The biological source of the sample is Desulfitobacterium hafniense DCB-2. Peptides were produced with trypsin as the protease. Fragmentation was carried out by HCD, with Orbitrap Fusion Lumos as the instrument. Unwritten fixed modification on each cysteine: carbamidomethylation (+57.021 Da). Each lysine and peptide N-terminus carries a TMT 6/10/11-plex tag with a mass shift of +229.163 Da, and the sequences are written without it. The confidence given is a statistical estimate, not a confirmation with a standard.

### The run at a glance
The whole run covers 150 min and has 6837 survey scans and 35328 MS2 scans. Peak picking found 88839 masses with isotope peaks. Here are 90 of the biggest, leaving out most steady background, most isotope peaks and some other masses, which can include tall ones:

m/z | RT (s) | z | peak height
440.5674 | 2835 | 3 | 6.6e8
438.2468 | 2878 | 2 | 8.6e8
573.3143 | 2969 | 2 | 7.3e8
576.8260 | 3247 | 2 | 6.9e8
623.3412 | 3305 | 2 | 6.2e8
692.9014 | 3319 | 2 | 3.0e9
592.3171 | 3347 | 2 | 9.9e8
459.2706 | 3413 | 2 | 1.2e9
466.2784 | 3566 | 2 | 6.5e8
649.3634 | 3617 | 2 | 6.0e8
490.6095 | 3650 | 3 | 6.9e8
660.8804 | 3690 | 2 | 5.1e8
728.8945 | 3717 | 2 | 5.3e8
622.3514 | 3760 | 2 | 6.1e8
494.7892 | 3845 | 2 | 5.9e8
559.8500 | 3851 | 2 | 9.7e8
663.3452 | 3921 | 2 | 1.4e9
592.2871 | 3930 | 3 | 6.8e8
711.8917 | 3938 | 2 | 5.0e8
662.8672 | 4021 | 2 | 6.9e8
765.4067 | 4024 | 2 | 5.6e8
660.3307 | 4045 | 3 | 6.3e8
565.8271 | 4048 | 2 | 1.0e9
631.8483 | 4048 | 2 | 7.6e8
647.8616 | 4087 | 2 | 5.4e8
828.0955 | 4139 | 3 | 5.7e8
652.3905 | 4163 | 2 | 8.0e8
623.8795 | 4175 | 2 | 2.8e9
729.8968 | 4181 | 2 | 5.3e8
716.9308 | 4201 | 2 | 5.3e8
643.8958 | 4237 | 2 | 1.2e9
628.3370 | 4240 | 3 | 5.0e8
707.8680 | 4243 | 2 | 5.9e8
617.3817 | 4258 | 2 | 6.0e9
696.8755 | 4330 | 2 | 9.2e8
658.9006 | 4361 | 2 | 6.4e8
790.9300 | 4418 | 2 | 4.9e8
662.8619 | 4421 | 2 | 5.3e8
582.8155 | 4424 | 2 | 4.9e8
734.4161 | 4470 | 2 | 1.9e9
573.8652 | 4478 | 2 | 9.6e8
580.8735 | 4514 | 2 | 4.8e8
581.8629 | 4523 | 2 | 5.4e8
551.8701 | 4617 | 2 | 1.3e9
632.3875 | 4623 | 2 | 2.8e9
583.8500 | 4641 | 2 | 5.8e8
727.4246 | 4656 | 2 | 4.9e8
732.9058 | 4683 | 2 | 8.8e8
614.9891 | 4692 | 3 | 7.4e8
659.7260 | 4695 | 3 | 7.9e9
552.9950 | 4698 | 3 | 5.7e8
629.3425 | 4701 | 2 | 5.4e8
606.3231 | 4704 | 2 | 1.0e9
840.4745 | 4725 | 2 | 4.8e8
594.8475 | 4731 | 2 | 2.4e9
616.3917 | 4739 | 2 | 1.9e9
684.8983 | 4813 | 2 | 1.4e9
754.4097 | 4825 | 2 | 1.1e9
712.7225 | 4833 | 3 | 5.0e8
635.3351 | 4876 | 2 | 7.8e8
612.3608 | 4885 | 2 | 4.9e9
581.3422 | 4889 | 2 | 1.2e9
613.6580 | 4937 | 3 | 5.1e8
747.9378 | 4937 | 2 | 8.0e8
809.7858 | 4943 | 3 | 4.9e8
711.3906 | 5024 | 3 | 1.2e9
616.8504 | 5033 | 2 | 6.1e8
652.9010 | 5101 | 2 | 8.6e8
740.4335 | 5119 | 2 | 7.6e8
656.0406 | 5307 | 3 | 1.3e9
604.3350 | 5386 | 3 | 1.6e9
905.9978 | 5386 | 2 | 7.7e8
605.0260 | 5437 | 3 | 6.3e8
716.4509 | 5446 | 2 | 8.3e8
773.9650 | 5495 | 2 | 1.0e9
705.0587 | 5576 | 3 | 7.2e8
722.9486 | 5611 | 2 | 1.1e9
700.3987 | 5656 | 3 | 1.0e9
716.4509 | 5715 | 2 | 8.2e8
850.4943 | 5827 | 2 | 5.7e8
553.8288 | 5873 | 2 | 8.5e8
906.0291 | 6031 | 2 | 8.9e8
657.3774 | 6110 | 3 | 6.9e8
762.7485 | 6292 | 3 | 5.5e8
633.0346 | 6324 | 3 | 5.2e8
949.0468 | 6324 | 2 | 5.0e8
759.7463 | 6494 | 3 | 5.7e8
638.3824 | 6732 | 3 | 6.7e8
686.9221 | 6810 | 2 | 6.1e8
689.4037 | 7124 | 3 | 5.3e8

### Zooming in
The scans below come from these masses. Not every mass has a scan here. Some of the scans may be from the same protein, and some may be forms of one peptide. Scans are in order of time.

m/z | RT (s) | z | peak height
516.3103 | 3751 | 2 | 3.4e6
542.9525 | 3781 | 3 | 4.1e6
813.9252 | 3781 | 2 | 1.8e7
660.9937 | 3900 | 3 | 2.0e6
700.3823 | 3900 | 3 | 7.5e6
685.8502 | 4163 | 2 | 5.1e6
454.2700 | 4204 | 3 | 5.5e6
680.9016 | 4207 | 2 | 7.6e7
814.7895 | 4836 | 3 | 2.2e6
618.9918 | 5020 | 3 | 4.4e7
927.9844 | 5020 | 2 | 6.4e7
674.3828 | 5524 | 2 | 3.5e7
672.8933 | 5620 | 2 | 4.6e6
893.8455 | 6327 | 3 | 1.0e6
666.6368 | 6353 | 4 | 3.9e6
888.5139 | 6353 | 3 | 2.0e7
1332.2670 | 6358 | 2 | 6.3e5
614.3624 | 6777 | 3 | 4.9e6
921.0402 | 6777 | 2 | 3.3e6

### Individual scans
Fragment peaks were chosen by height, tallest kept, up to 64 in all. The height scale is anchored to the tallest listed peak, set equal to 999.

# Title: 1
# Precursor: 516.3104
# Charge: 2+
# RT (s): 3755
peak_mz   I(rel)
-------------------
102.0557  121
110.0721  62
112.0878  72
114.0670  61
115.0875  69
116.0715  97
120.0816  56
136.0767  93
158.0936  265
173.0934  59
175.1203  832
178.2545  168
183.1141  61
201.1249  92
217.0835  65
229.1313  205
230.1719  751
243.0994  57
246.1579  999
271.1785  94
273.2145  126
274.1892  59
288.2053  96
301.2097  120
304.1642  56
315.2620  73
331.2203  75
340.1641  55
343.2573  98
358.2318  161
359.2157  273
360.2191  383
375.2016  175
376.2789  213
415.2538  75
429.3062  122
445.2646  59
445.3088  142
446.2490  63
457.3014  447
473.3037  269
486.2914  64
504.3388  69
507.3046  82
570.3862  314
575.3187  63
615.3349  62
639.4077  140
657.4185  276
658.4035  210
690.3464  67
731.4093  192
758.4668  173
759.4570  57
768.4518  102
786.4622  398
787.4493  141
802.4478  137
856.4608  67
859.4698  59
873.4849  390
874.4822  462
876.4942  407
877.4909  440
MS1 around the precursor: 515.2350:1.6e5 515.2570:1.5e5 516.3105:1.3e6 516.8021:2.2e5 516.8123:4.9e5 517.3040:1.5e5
Fragment annotation:
* 246.1579 = y(2)
* 175.1203 = y(1)
* 230.1719 = whole tag
* 457.3014 = b(3)
* 786.4622 = b(6)
* 570.3862 = b(4)
* 657.4185 = b(5)
* 158.0936 = y(1)-17
* 229.1313 = y(2)-17
* 731.4093 = y(7)
* 375.2016 = y(3)
* 758.4668 = a(6)
* 358.2318 = b(2)
* 639.4077 = b(5)-18
* 273.2145 = a(1)
* 429.3062 = a(3)
* 102.0557 = Imm-E
* 301.2097 = b(1)
* 768.4518 = b(6)-18
* 201.1249 = internal LS
* 507.3046 = p-18^2
* 112.0878 = Imm-R-17
* 217.0835 = internal SE
* 575.3187 = y(5)
* 183.1141 = internal LS-18
Top candidate: AGVLSEAR [99%]

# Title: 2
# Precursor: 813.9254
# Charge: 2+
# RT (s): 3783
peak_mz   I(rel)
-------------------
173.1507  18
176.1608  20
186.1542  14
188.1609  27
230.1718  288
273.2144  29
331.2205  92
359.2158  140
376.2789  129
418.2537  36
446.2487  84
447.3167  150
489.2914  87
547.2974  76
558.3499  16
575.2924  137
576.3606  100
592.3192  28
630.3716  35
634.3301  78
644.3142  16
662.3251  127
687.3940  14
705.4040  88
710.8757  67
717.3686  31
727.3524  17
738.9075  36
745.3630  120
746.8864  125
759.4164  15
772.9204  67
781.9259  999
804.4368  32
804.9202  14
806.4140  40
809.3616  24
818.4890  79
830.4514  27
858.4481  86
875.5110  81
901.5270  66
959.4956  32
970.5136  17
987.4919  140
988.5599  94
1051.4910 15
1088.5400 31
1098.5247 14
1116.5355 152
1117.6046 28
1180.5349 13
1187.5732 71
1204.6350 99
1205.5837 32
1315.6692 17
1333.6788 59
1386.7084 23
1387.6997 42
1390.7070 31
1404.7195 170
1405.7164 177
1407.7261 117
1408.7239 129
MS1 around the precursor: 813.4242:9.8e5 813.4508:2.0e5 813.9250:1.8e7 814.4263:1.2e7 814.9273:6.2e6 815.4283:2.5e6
Fragment annotation:
* 781.9259 = p-64^2
* 230.1718 = whole tag
* 1116.5355 = b(8)-64
* 447.3167 = y(2)
* 987.4919 = b(7)-64
* 359.2158 = b(1)
* 575.2924 = b(3)
* 376.2789 = y(1)
* 662.3251 = b(4)
* 745.3630 = b(5)-64
* 576.3606 = y(3)
* 1204.6350 = y(9)-64
* 988.5599 = y(7)-64
* 331.2205 = a(1)
* 705.4040 = y(4)
* 858.4481 = b(6)-64
* 446.2487 = b(2)
* 818.4890 = y(5)
* 634.3301 = a(4)
* 547.2974 = a(3)
* 1187.5732 = b(9)-64
* 901.5270 = y(6)-64
* 418.2537 = a(2)
* 1117.6046 = y(8)-64
* 809.3616 = b(5)
* 558.3499 = y(3)-18
* 644.3142 = b(4)-18
* 1051.4910 = b(7)
* 804.9202 = p-18^2
* 687.3940 = y(4)-18
* 1180.5349 = b(8)
Top candidate: ESESM(ox)LEEAK [99%]

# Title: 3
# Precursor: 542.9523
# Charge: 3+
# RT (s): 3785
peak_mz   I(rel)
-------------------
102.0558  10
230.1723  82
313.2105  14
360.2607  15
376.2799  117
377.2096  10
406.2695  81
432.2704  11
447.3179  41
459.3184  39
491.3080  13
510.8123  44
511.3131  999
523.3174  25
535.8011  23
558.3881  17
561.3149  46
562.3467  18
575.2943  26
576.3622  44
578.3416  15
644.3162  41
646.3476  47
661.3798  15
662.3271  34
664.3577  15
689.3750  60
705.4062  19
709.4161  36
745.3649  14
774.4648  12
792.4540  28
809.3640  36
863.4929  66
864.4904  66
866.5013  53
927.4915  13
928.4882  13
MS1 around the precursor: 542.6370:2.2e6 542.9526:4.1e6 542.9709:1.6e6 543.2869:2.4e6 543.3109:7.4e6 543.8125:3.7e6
Same neutral mass as scan 2, at another charge and at about the same time. Recurring here: scan 2's b(3), b(4), b(5), y(1), y(2), y(3) and y(4).
Fragment annotation:
* 376.2799 = y(1)
* 230.1723 = whole tag
* 576.3622 = y(3)
* 447.3179 = y(2)
* 644.3162 = b(4)-18
* 809.3640 = b(5)
* 662.3271 = b(4)
* 575.2943 = b(3)
* 705.4062 = y(4)
* 745.3649 = b(5)-64
* 102.0558 = Imm-E
Top candidate: ESESM(ox)LEEAK [99%]

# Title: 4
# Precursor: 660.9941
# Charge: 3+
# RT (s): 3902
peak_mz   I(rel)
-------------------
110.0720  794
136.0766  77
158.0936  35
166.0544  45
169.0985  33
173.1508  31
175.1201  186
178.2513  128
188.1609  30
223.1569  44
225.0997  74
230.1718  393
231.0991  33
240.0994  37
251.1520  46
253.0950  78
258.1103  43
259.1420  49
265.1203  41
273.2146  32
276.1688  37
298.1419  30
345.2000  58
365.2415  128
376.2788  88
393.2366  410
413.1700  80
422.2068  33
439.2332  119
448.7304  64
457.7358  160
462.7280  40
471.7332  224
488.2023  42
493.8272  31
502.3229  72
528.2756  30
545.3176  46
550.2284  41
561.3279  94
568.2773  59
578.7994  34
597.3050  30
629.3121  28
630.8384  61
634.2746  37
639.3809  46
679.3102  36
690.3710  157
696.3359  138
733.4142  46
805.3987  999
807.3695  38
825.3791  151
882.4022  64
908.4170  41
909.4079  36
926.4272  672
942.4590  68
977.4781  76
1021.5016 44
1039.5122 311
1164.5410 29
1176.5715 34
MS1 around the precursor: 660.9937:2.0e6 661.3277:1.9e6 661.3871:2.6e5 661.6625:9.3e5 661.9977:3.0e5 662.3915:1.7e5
Fragment annotation:
* 805.3987 = b(5)
* 110.0720 = Imm-H
* 926.4272 = y(7)
* 393.2366 = b(1)
* 230.1718 = whole tag
* 1039.5122 = y(8)
* 471.7332 = b(6)^2
* 175.1201 = y(1)
* 690.3710 = b(4)
* 825.3791 = y(6)
* 696.3359 = y(5)
* 365.2415 = a(1)
* 439.2332 = y(3)
* 561.3279 = b(3)
* 413.1700 = internal PAED
* 253.0950 = internal DH
* 136.0766 = Imm-Y
* 225.0997 = internal DH-28
* 942.4590 = b(6)
* 568.2773 = y(4)
* 259.1420 = y(2)-17
* 251.1520 = internal HL
* 223.1569 = internal HL-28
* 1021.5016 = y(8)-18
* 258.1103 = internal EQ
* 488.2023 = internal TEQE
* 265.1203 = internal YT
* 908.4170 = y(7)-18
* 550.2284 = internal PAEDH
* 462.7280 = b(6)-18^2
* 807.3695 = y(6)-18
* 276.1688 = y(2)
* 240.0994 = internal EQ-18
* 679.3102 = y(5)-17
* 909.4079 = y(7)-17
* 158.0936 = y(1)-17
* 578.7994 = b(8)^2
* 1176.5715 = y(9)
* 231.0991 = internal TE
* 422.2068 = y(3)-17
* 169.0985 = internal PA
* 528.2756 = b(7)^2
* 298.1419 = internal PAE
Top candidate: YPAEDHLTEQEYTR [99%]

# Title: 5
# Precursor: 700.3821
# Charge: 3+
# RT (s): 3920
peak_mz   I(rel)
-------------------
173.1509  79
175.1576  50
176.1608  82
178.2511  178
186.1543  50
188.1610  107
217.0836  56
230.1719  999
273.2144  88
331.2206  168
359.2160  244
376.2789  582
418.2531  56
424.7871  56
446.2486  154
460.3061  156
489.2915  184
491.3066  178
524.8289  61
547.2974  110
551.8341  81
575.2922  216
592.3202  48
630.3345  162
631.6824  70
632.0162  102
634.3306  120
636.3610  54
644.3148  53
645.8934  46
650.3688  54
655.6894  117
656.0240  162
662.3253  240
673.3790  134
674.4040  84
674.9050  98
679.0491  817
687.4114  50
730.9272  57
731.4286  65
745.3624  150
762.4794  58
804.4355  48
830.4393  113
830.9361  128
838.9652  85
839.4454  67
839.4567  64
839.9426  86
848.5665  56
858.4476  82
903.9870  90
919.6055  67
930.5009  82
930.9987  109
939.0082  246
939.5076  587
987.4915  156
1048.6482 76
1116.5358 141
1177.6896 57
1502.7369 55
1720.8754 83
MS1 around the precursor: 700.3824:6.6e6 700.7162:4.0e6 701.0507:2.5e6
Relative to scan 2, the neutral mass is about 472.29 Da heavier. Shared peaks include scan 2's b(1), b(2), b(3), b(4) and y(1). Shifted by that mass: scan 2's y(2) to 919.6055 (y(4) here), y(3) to 1048.6482 (y(5) here), y(4) to 1177.6896 (y(6) here).
Fragment annotation:
* 230.1719 = whole tag
* 679.0491 = p-64^3
* 376.2789 = y(1)
* 359.2160 = b(1)
* 662.3253 = b(4)
* 575.2922 = b(3)
* 491.3066 = y(2)
* 331.2206 = a(1)
* 987.4915 = b(7)-64
* 460.3061 = y(4)^2
* 446.2486 = b(2)
* 745.3624 = b(5)-64
* 1116.5358 = b(8)-64
* 673.3790 = internal EAKD
* 634.3306 = a(4)
* 547.2974 = a(3)
* 858.4476 = b(6)-64
* 1048.6482 = y(5)
* 919.6055 = y(4)
* 524.8289 = y(5)^2
* 1177.6896 = y(6)
* 418.2531 = a(2)
* 424.7871 = y(3)^2
* 848.5665 = y(3)
* 644.3148 = b(4)-18
* 645.8934 = y(7)^2
Top candidate: ESESM(ox)LEEAKDK [99%]

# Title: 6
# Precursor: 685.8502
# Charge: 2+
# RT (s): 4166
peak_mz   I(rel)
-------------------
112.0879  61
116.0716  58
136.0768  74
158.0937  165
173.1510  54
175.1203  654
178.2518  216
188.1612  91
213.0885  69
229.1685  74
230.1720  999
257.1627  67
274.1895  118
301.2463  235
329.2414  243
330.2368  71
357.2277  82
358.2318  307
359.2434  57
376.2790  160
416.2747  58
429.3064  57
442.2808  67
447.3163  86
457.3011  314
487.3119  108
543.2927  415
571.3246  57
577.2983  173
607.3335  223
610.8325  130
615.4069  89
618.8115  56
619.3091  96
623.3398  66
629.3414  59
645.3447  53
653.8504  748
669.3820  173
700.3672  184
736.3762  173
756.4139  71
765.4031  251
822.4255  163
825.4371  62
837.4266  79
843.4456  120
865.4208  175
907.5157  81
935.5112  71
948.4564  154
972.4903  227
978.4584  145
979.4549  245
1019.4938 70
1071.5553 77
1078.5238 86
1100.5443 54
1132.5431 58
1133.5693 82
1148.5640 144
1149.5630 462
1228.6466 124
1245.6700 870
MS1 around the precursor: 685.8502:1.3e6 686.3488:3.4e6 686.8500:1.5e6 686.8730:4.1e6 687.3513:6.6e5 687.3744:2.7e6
Fragment annotation:
* 230.1720 = whole tag
* 653.8504 = p-64^2
* 175.1203 = y(1)
* 329.2414 = b(1)
* 301.2463 = a(1)
* 607.3335 = b(3)
* 700.3672 = y(6)-64
* 865.4208 = b(5)
* 736.3762 = b(4)
* 158.0937 = y(1)-17
* 948.4564 = b(6)-64
* 978.4584 = y(8)-64
* 837.4266 = a(5)
* 136.0768 = Imm-Y
* 1019.4938 = b(7)-64
* 442.2808 = y(4)-64
* 112.0879 = Imm-R-17
* 571.3246 = y(5)-64
* 359.2434 = y(3)
Top candidate: VYDEEM(ox)ALR [99%]

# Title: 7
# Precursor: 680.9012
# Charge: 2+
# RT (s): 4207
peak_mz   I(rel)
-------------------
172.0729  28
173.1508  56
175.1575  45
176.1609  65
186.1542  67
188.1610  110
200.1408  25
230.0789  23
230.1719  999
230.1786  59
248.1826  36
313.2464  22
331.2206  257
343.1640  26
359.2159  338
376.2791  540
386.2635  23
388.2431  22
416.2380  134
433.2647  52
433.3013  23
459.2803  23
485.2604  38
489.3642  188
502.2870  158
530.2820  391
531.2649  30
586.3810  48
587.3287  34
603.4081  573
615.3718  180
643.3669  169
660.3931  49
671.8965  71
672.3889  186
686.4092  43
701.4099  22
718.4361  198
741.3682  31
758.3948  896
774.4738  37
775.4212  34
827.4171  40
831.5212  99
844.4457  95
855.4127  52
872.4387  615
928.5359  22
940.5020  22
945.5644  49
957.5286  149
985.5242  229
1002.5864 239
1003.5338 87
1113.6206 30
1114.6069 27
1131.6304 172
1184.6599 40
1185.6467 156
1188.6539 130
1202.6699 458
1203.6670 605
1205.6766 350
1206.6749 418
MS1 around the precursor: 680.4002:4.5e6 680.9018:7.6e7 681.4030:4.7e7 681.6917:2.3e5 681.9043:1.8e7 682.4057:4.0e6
Fragment annotation:
* 230.1719 = whole tag
* 758.3948 = b(5)
* 872.4387 = b(6)
* 603.4081 = y(3)
* 376.2791 = y(1)
* 530.2820 = b(3)
* 359.2159 = b(1)
* 331.2206 = a(1)
* 1002.5864 = y(7)
* 985.5242 = b(7)
* 718.4361 = y(4)
* 489.3642 = y(2)
* 672.3889 = p-17^2
* 615.3718 = a(4)
* 643.3669 = b(4)
* 502.2870 = a(3)
* 957.5286 = a(7)
* 416.2380 = b(2)
* 831.5212 = y(5)
* 844.4457 = a(6)
* 671.8965 = p-18^2
* 855.4127 = b(6)-17
* 945.5644 = y(6)
* 586.3810 = y(3)-17
* 741.3682 = b(5)-17
* 172.0729 = internal GN
* 343.1640 = internal NLD
* 230.0789 = internal DN
* 928.5359 = y(6)-17
* 388.2431 = a(2)
* 701.4099 = y(4)-17
Top candidate: EGNLDNIK [99%]

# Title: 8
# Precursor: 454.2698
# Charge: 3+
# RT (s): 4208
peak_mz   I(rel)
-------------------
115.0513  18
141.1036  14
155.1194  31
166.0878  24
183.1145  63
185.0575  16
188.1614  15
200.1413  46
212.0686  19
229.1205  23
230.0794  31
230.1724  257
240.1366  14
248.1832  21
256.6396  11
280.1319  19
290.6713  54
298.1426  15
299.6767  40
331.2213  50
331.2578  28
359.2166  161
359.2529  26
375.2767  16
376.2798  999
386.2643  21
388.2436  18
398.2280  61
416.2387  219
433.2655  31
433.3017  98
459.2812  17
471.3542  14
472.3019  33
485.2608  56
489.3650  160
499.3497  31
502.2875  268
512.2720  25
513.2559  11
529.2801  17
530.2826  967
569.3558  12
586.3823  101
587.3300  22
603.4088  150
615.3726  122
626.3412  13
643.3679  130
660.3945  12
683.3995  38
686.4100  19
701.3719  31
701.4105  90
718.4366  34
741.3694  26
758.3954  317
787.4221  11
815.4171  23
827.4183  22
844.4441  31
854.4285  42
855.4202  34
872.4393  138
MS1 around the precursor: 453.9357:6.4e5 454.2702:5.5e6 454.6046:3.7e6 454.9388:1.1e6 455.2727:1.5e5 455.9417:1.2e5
Same neutral mass as scan 7, at another charge and at about the same time. The peaks in common include that scan's b(3), b(4), b(5), b(6), y(1), y(2), y(3) and y(4).
Fragment annotation:
* 376.2798 = y(1)
* 530.2826 = b(3)
* 758.3954 = b(5)
* 502.2875 = a(3)
* 230.1724 = whole tag
* 416.2387 = b(2)
* 359.2166 = b(1)
* 489.3650 = y(2)
* 603.4088 = y(3)
* 872.4393 = b(6)
* 643.3679 = b(4)
* 615.3726 = a(4)
* 586.3823 = y(3)-17
* 701.4105 = y(4)-17
* 398.2280 = b(2)-18
* 331.2213 = a(1)
* 854.4285 = b(6)-18
* 718.4366 = y(4)
* 855.4202 = b(6)-17
* 844.4441 = a(6)
* 230.0794 = internal DN
* 359.2529 = y(1)-17
* 741.3694 = b(5)-17
* 512.2720 = b(3)-18
* 229.1205 = internal LD
* 388.2436 = a(2)
* 471.3542 = y(2)-18
* 626.3412 = b(4)-17
* 513.2559 = b(3)-17
Top candidate: EGNLDNIK [99%]

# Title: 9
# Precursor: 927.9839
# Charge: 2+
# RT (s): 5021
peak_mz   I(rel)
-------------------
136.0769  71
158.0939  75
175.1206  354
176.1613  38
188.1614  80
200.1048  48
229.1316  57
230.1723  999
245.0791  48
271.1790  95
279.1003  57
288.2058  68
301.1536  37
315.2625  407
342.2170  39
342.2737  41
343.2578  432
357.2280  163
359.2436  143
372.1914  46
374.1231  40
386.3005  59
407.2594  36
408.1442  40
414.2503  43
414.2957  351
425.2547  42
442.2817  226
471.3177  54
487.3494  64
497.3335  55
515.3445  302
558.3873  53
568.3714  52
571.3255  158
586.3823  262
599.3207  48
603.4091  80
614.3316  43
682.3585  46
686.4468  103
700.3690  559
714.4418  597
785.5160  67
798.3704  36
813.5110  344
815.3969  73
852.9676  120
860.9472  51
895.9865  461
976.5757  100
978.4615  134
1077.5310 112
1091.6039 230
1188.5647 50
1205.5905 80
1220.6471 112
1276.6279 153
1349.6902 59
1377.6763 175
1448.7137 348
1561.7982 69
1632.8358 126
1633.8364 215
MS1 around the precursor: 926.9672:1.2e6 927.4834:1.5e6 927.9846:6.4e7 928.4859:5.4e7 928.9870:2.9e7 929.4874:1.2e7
Against scan 6, this peptide measures about 484.27 Da heavier. The peaks in common include scan 6's y(1) and y(3). Shifted by that mass: scan 6's b(1) to 813.5110 (b(6) here), b(3) to 1091.6039 (b(8) here), b(4) to 1220.6471 (b(9) here), b(5) to 1349.6902 (b(10) here).
Fragment annotation:
* 230.1723 = whole tag
* 714.4418 = b(5)
* 700.3690 = y(6)-64
* 895.9865 = p-64^2
* 343.2578 = b(1)
* 315.2625 = a(1)
* 175.1206 = y(1)
* 414.2957 = b(2)
* 1448.7137 = y(13)-64
* 813.5110 = b(6)
* 515.3445 = b(3)
* 586.3823 = b(4)
* 1091.6039 = b(8)
* 442.2817 = y(4)-64
* 1377.6763 = y(12)-64
* 571.3255 = y(5)-64
* 1276.6279 = y(11)-64
* 359.2436 = y(3)
* 978.4615 = y(8)-64
* 1077.5310 = y(9)-64
* 1220.6471 = b(9)
* 686.4468 = a(5)
* 976.5757 = b(7)
* 271.1790 = y(2)-17
* 1205.5905 = y(10)-64
* 158.0939 = y(1)-17
* 815.3969 = y(7)-64
* 136.0769 = Imm-Y
* 288.2058 = y(2)
* 785.5160 = a(6)
* 487.3494 = a(3)
* 1349.6902 = b(10)
* 386.3005 = a(2)
* 279.1003 = internal YD
* 497.3335 = b(3)-18
* 558.3873 = a(4)
* 568.3714 = b(4)-18
* 245.0791 = internal DE
* 200.1048 = internal AQ
* 372.1914 = internal ATAQ
* 408.1442 = internal YDE
* 374.1231 = internal DEE
* 342.2170 = y(3)-17
* 301.1536 = internal TAQ
Top candidate: IATAQVYDEEM(ox)ALR [99%]

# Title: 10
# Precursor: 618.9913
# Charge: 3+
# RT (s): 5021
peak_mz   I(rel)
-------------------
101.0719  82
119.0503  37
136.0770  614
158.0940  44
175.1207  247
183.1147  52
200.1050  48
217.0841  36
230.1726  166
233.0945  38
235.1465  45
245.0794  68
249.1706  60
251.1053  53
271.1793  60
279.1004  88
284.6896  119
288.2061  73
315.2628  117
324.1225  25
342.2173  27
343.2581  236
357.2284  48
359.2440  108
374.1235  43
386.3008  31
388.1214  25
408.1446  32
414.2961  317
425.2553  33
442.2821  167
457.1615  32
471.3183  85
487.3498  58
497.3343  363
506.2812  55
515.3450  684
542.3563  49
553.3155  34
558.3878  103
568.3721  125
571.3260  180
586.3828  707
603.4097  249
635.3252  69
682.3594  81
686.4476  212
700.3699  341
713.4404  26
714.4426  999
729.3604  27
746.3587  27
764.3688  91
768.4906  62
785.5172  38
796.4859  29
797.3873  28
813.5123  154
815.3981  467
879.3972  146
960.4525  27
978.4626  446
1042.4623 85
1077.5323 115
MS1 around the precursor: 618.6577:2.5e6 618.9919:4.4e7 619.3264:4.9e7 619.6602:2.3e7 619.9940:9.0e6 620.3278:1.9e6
The same neutral mass as scan 9, at another charge and at about the same time. Recurring here: scan 9's b(2), b(3), b(4), b(5), b(6), y(1), y(2) and y(3).
Fragment annotation:
* 714.4426 = b(5)
* 586.3828 = b(4)
* 515.3450 = b(3)
* 136.0770 = Imm-Y
* 815.3981 = y(7)-64
* 978.4626 = y(8)-64
* 497.3343 = b(3)-18
* 700.3699 = y(6)-64
* 414.2961 = b(2)
* 175.1207 = y(1)
* 343.2581 = b(1)
* 686.4476 = a(5)
* 571.3260 = y(5)-64
* 442.2821 = y(4)-64
* 230.1726 = whole tag
* 813.5123 = b(6)
* 879.3972 = y(7)
* 568.3721 = b(4)-18
* 315.2628 = a(1)
* 1077.5323 = y(9)-64
* 359.2440 = y(3)
* 558.3878 = a(4)
* 764.3688 = y(6)
* 279.1004 = internal YD
* 1042.4623 = y(8)
* 101.0719 = Imm-Q
* 288.2061 = y(2)
* 635.3252 = y(5)
* 245.0794 = internal DE
* 271.1793 = y(2)-17
* 487.3498 = a(3)
* 506.2812 = y(4)
* 251.1053 = internal YD-28
* 200.1050 = internal AQ
* 158.0940 = y(1)-17
* 374.1235 = internal DEE
* 785.5172 = a(6)
* 217.0841 = internal DE-28
* 408.1446 = internal YDE
* 386.3008 = a(2)
* 796.4859 = b(6)-17
* 342.2173 = y(3)-17
* 746.3587 = y(6)-18
Top candidate: IATAQVYDEEM(ox)ALR [99%]

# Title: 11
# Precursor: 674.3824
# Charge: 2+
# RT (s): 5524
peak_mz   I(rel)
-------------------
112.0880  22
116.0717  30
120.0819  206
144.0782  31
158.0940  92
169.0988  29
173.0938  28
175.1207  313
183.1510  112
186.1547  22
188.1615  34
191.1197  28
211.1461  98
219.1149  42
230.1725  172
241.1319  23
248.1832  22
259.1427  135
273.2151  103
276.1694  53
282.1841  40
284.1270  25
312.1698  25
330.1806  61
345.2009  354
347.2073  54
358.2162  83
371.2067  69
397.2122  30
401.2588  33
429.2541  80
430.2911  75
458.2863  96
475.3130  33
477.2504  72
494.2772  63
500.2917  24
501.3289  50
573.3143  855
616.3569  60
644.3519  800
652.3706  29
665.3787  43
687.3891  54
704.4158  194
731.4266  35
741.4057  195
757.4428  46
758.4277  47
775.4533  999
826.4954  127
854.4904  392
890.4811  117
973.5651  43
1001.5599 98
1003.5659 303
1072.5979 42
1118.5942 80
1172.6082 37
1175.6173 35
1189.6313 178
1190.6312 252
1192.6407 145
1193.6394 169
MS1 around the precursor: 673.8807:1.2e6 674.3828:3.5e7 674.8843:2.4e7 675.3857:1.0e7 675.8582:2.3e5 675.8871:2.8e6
Fragment annotation:
* 775.4533 = y(7)
* 573.3143 = b(3)
* 644.3519 = b(4)
* 854.4904 = b(6)
* 345.2009 = b(1)
* 175.1207 = y(1)
* 1003.5659 = y(9)
* 120.0819 = Imm-F
* 741.4057 = b(5)
* 704.4158 = y(6)
* 230.1725 = whole tag
* 259.1427 = y(2)-17
* 826.4954 = a(6)
* 890.4811 = y(8)
* 183.1510 = internal PI-28
* 1001.5599 = b(7)
* 211.1461 = internal PI
* 458.2863 = b(2)
* 158.0940 = y(1)-17
* 358.2162 = internal PIF
* 429.2541 = internal APIF
* 430.2911 = a(2)
* 477.2504 = y(4)-17
* 494.2772 = y(4)
* 330.1806 = y(3)-17
* 616.3569 = a(4)
* 687.3891 = y(6)-17
* 347.2073 = y(3)
* 276.1694 = y(2)
* 758.4277 = y(7)-17
* 757.4428 = y(7)-18
* 973.5651 = a(7)
* 665.3787 = p-18^2
* 1072.5979 = b(8)
* 219.1149 = internal FA
* 282.1841 = internal API
* 397.2122 = internal LDAP
* 169.0988 = internal AP
* 191.1197 = internal FA-28
* 173.0938 = internal AT
* 284.1270 = internal DAP
* 112.0880 = Imm-R-17
Top candidate: DLDAPIFATR [99%]

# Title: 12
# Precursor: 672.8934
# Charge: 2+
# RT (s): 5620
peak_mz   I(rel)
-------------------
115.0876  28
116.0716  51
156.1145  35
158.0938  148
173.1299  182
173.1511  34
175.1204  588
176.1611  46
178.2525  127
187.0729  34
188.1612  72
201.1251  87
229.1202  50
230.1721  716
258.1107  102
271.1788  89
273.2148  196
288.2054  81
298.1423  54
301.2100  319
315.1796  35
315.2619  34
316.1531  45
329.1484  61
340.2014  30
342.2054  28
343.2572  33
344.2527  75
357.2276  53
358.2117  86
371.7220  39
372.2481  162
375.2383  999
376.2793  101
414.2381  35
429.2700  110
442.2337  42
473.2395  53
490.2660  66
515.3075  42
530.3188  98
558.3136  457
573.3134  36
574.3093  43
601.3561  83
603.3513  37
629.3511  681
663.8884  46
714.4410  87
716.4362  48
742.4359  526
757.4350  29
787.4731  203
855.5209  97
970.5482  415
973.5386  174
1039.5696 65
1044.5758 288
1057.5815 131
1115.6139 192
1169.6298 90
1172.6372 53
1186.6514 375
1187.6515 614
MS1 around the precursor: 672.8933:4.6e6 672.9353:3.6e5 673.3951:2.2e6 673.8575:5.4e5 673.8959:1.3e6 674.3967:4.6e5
Fragment annotation:
* 375.2383 = y(3)
* 230.1721 = whole tag
* 629.3511 = b(5)
* 175.1204 = y(1)
* 742.4359 = b(6)
* 558.3136 = b(4)
* 970.5482 = b(8)
* 301.2100 = b(1)
* 1044.5758 = y(10)
* 787.4731 = y(7)
* 273.2148 = a(1)
* 173.1299 = internal SL-28
* 973.5386 = y(9)
* 372.2481 = b(2)
* 158.0938 = y(1)-17
* 1057.5815 = b(9)
* 429.2700 = b(3)
* 258.1107 = internal AGQ(deam)
* 530.3188 = a(4)
* 855.5209 = b(7)
* 271.1788 = y(2)-17
* 714.4410 = a(6)
* 201.1251 = internal SL
* 358.2117 = y(3)-17
* 601.3561 = a(5)
* 288.2054 = y(2)
* 344.2527 = a(2)
* 490.2660 = y(4)
* 1039.5696 = b(9)-18
* 329.1484 = internal AGQ(deam)A
* 298.1423 = internal LDS-18
* 357.2276 = y(3)-18
* 473.2395 = y(4)-17
* 229.1202 = internal LD
* 716.4362 = y(6)
* 663.8884 = p-18^2
* 316.1531 = internal LDS
* 603.3513 = y(5)
* 187.0729 = internal GQ(deam)
* 342.2054 = internal LLD
Top candidate: AAGQ(deam)ALLDSLR [99%]

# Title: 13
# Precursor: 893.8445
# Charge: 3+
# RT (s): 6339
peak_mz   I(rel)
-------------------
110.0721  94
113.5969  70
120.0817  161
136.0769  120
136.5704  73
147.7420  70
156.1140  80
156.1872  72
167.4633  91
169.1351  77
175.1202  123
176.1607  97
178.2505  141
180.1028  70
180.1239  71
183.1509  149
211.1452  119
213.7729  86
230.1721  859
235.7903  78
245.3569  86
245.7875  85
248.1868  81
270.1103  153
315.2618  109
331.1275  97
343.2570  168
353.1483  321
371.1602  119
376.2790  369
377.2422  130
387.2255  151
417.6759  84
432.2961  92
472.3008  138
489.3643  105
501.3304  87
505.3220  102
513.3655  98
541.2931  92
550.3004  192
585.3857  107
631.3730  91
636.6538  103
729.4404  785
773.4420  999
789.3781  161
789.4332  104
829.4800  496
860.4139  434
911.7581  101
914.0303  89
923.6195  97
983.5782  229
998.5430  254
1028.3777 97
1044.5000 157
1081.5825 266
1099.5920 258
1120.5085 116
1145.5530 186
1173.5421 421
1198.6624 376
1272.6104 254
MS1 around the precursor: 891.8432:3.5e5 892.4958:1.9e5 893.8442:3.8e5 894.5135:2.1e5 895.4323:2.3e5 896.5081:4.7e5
Fragment annotation: none
Top candidate: unassigned

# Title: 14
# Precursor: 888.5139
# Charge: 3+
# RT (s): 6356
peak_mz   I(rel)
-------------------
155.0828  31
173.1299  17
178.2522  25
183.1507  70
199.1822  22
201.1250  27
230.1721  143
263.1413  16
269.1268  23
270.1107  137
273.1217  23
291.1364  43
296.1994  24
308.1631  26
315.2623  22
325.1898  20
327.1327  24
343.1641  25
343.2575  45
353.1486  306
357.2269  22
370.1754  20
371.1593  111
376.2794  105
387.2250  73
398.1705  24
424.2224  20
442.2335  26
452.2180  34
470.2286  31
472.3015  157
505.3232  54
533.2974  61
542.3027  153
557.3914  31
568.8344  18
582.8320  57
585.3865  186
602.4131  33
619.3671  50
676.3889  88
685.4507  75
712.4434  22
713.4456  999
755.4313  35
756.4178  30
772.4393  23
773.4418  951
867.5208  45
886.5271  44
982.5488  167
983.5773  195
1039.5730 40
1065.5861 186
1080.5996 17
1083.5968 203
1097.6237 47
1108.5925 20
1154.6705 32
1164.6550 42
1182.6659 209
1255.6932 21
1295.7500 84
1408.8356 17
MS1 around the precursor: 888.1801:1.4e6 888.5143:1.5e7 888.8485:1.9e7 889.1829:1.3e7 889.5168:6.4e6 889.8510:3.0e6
Fragment annotation:
* 713.4456 = b(4)
* 773.4418 = y(5)
* 1182.6659 = b(9)
* 1083.5968 = b(8)
* 983.5773 = y(7)
* 585.3865 = b(3)
* 1065.5861 = b(8)-18
* 982.5488 = b(7)
* 472.3015 = b(2)
* 230.1721 = whole tag
* 270.1107 = internal PGD
* 371.1593 = internal PGDT
* 376.2794 = y(1)
* 676.3889 = y(4)
* 1295.7500 = b(10)
* 685.4507 = a(4)
* 387.2250 = y(5)^2
* 505.3232 = y(2)
* 619.3671 = y(3)
* 1097.6237 = y(8)
* 343.2575 = b(1)
* 867.5208 = b(6)
* 886.5271 = y(6)
* 1164.6550 = b(9)-18
* 755.4313 = y(5)-18
* 1154.6705 = a(9)
* 557.3914 = a(3)
* 155.0828 = internal PG
* 470.2286 = internal PGDTV
* 756.4178 = y(5)-17
* 201.1250 = internal TV
* 398.1705 = internal QPGD
* 269.1268 = internal PGN
* 273.1217 = internal SAN
* 315.2623 = a(1)
* 1255.6932 = y(10)
* 325.1898 = internal NPI
* 370.1754 = internal SANP
* 1080.5996 = y(8)-17
* 173.1299 = internal TV-28
* 1408.8356 = b(11)
Top candidate: IEIQPGDTVIISANPIPGNEK [99%]

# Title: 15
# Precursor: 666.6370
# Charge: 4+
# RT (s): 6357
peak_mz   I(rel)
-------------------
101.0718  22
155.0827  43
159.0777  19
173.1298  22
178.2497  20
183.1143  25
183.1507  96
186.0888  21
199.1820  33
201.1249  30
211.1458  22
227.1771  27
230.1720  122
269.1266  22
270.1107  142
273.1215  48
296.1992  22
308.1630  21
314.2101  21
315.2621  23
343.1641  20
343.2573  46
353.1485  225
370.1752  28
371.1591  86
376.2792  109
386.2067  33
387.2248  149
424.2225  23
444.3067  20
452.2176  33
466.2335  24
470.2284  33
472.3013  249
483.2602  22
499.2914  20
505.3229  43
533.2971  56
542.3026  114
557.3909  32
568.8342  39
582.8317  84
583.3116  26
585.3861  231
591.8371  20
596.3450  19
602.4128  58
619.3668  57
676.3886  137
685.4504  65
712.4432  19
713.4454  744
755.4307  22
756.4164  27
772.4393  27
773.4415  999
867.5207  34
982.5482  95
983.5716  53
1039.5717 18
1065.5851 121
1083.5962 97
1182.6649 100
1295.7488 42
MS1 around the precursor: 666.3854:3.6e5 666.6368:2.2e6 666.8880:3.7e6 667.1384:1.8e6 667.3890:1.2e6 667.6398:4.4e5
The same neutral mass as scan 14, at another charge and at about the same time. Recurring here: scan 14's b(10), y(1), y(2), y(3), y(4), y(5), y(5)^2 and y(7).
Fragment annotation:
* 773.4415 = y(5)
* 713.4454 = b(4)
* 472.3013 = b(2)
* 585.3861 = b(3)
* 387.2248 = y(5)^2
* 270.1107 = internal PGD
* 676.3886 = y(4)
* 230.1720 = whole tag
* 1065.5851 = b(8)-18
* 376.2792 = y(1)
* 1182.6649 = b(9)
* 1083.5962 = b(8)
* 183.1507 = internal PI-28
* 982.5482 = b(7)
* 371.1591 = internal PGDT
* 685.4504 = a(4)
* 619.3668 = y(3)
* 983.5716 = y(7)
* 273.1215 = internal SAN
* 343.2573 = b(1)
* 505.3229 = y(2)
* 155.0827 = internal PG
* 1295.7488 = b(10)
* 867.5207 = b(6)
* 386.2067 = internal ISAN
* 199.1820 = internal II-28
* 470.2284 = internal PGDTV
* 557.3909 = a(3)
* 201.1249 = internal TV
* 370.1752 = internal SANP
* 756.4164 = y(5)-17
* 227.1771 = internal II
* 583.3116 = internal PGDTVI
* 183.1143 = internal TV-18
* 315.2621 = a(1)
* 211.1458 = internal PI
* 296.1992 = internal TVI-18
* 101.0718 = Imm-Q
* 173.1298 = internal TV-28
* 755.4307 = y(5)-18
* 269.1266 = internal PGN
* 314.2101 = internal TVI
* 186.0888 = internal AN
* 444.3067 = a(2)
* 159.0777 = internal SA
Top candidate: IEIQPGDTVIISANPIPGNEK [99%]

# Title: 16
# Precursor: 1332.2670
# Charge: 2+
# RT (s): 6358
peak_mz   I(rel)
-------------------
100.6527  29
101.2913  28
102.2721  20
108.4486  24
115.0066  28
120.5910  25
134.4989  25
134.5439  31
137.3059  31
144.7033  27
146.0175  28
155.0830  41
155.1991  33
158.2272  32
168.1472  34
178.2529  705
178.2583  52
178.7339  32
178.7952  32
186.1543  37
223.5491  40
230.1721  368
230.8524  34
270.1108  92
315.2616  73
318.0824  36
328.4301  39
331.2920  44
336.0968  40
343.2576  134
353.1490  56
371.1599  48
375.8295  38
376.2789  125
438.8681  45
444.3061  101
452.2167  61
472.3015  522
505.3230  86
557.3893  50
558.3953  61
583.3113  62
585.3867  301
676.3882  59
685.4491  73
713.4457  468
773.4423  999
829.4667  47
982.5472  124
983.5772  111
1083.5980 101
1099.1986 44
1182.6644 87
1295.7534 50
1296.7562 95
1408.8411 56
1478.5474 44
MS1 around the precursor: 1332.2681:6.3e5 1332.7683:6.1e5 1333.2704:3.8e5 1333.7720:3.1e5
The same neutral mass as scan 14, in a different charge state and at about the same time. The peaks in common include that scan's b(9), b(10), b(11), y(1), y(2), y(4), y(5) and y(7).
Fragment annotation:
* 773.4423 = y(5)
* 472.3015 = b(2)
* 713.4457 = b(4)
* 230.1721 = whole tag
* 585.3867 = b(3)
* 343.2576 = b(1)
* 376.2789 = y(1)
* 982.5472 = b(7)
* 983.5772 = y(7)
* 444.3061 = a(2)
* 1083.5980 = b(8)
* 270.1108 = internal PGD
* 1182.6644 = b(9)
* 505.3230 = y(2)
* 315.2616 = a(1)
* 685.4491 = a(4)
* 583.3113 = internal PGDTVI
* 676.3882 = y(4)
* 1408.8411 = b(11)
* 1295.7534 = b(10)
* 557.3893 = a(3)
* 371.1599 = internal PGDT
* 155.0830 = internal PG
Top candidate: IEIQPGDTVIISANPIPGNEK [99%]

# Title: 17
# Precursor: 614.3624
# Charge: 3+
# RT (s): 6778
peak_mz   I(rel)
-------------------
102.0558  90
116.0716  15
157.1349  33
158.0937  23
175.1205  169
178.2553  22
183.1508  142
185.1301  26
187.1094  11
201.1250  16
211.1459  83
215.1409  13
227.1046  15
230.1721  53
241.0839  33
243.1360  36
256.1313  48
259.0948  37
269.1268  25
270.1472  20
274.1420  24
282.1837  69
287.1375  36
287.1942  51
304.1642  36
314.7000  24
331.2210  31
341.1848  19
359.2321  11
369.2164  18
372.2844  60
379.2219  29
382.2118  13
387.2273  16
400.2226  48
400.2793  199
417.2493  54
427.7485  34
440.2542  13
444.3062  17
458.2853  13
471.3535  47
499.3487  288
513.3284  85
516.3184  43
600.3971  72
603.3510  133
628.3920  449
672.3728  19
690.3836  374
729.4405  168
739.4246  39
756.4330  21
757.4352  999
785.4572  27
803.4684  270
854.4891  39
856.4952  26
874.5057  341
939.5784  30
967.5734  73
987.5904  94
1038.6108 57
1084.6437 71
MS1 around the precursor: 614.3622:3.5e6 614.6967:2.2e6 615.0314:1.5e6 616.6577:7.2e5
Fragment annotation:
* 757.4352 = b(5)
* 628.3920 = b(4)
* 690.3836 = y(6)
* 874.5057 = y(8)
* 499.3487 = b(3)
* 803.4684 = y(7)
* 400.2793 = b(2)
* 175.1205 = y(1)
* 729.4405 = a(5)
* 183.1508 = internal PL-28
* 603.3510 = y(5)
* 987.5904 = y(9)
* 102.0558 = Imm-E
* 211.1459 = internal PL
* 967.5734 = b(7)
* 600.3971 = a(4)
* 1084.6437 = y(10)
* 282.1837 = internal PLA
* 372.2844 = a(2)
* 1038.6108 = b(8)
* 417.2493 = y(3)
* 230.1721 = whole tag
* 287.1942 = b(1)
* 256.1313 = internal SSV-18
* 400.2226 = y(3)-17
* 471.3535 = a(3)
* 516.3184 = y(4)
* 739.4246 = b(5)-18
* 854.4891 = b(6)
* 259.0948 = internal EE
* 287.1375 = y(2)-17
* 304.1642 = y(2)
* 243.1360 = internal LE
* 157.1349 = internal LA-28
* 241.0839 = internal EE-18
* 939.5784 = a(7)
* 785.4572 = y(7)-18
* 185.1301 = internal LA
* 856.4952 = y(8)-18
* 274.1420 = internal SSV
* 158.0937 = y(1)-17
* 672.3728 = y(6)-18
* 201.1250 = internal LS
* 387.2273 = internal LSSV
* 227.1046 = internal EP
* 215.1409 = internal LE-28
* 187.1094 = internal SV
Top candidate: GLVEEPLALSSVLER [99%]

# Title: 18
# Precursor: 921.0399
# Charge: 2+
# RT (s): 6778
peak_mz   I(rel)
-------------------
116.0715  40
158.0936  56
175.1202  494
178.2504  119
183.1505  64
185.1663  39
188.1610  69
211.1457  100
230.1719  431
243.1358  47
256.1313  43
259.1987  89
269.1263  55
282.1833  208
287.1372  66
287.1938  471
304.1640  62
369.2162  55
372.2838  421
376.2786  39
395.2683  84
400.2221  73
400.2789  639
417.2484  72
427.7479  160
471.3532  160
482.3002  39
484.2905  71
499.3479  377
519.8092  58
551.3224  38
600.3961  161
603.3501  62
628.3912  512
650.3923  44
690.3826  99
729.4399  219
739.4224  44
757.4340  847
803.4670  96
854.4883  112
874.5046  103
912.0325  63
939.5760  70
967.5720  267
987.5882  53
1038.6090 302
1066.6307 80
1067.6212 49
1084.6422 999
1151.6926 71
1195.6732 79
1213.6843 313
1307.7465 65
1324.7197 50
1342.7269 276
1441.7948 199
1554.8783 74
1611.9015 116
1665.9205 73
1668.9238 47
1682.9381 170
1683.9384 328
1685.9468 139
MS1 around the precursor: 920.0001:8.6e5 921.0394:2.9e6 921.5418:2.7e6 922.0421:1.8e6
The same neutral mass as scan 17, at another charge and at about the same time. The peaks in common include scan 17's y(2), y(3), y(5), y(6), y(7), y(8), y(9) and y(10).
Fragment annotation:
* 1084.6422 = y(10)
* 757.4340 = b(5)
* 400.2789 = b(2)
* 628.3912 = b(4)
* 175.1202 = y(1)
* 287.1938 = b(1)
* 230.1719 = whole tag
* 372.2838 = a(2)
* 499.3479 = b(3)
* 1213.6843 = y(11)
* 1038.6090 = b(8)
* 1342.7269 = y(12)
* 967.5720 = b(7)
* 729.4399 = a(5)
* 282.1833 = internal PLA
* 1441.7948 = y(13)
* 600.3961 = a(4)
* 471.3532 = a(3)
* 854.4883 = b(6)
* 874.5046 = y(8)
* 211.1457 = internal PL
* 690.3826 = y(6)
* 803.4670 = y(7)
* 259.1987 = a(1)
* 395.2683 = internal PLAL
* 1066.6307 = y(10)-18
* 1195.6732 = y(11)-18
* 1554.8783 = y(14)
* 400.2221 = y(3)-17
* 417.2484 = y(3)
* 1151.6926 = b(9)
* 939.5760 = a(7)
* 287.1372 = y(2)-17
* 1307.7465 = b(11)-18
* 183.1505 = internal PL-28
* 912.0325 = p-18^2
* 603.3501 = y(5)
* 304.1640 = y(2)
* 158.0936 = y(1)-17
* 987.5882 = y(9)
* 1324.7197 = y(12)-18
* 1067.6212 = y(10)-17
* 243.1358 = internal LE
* 739.4224 = b(5)-18
* 482.3002 = internal PLALS
Top candidate: GLVEEPLALSSVLER [99%]

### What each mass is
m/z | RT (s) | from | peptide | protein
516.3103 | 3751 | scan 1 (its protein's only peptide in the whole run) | AGVLSEAR | rpsU (rests on one peptide)
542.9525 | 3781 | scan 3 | ESESM(ox)LEEAK | rnj
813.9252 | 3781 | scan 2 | ESESM(ox)LEEAK | rnj
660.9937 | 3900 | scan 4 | YPAEDHLTEQEYTR | Adenosylcobinamide kinase (B8G2F4)
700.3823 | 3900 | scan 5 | ESESM(ox)LEEAKDK | rnj
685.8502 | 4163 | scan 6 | VYDEEM(ox)ALR | Adenosylcobinamide kinase (B8G2F4)
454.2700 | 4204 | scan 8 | EGNLDNIK | rnj
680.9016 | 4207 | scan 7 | EGNLDNIK | rnj
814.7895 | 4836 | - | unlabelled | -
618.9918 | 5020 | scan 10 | IATAQVYDEEM(ox)ALR | Adenosylcobinamide kinase (B8G2F4)
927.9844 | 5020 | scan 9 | IATAQVYDEEM(ox)ALR | Adenosylcobinamide kinase (B8G2F4)
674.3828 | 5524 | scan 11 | DLDAPIFATR | rnj
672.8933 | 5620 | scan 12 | AAGQ(deam)ALLDSLR | Adenosylcobinamide kinase (B8G2F4)
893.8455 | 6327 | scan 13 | unlabelled | -
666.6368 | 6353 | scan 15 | IEIQPGDTVIISANPIPGNEK | rnj
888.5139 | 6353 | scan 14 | IEIQPGDTVIISANPIPGNEK | rnj
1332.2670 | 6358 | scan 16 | IEIQPGDTVIISANPIPGNEK | rnj
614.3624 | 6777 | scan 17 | GLVEEPLALSSVLER | Adenosylcobinamide kinase (B8G2F4)
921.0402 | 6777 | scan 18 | GLVEEPLALSSVLER | Adenosylcobinamide kinase (B8G2F4)

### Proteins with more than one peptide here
- Scans 2, 3, 5, 7, 8, 11, 14, 15 and 16: 5 peptides of Ribonuclease J (rnj, B8FQY7). These scans cover residues 87-96, 108-115, 317-337 and 494-505 of its 554 residues.
- Scans 4, 6, 9, 10, 12, 17 and 18: 5 peptides of Adenosylcobinamide kinase (Dhaf_3286, B8G2F4). These scans cover residues 33-46, 59-73, 98-111 and 190-200 of its 204 residues.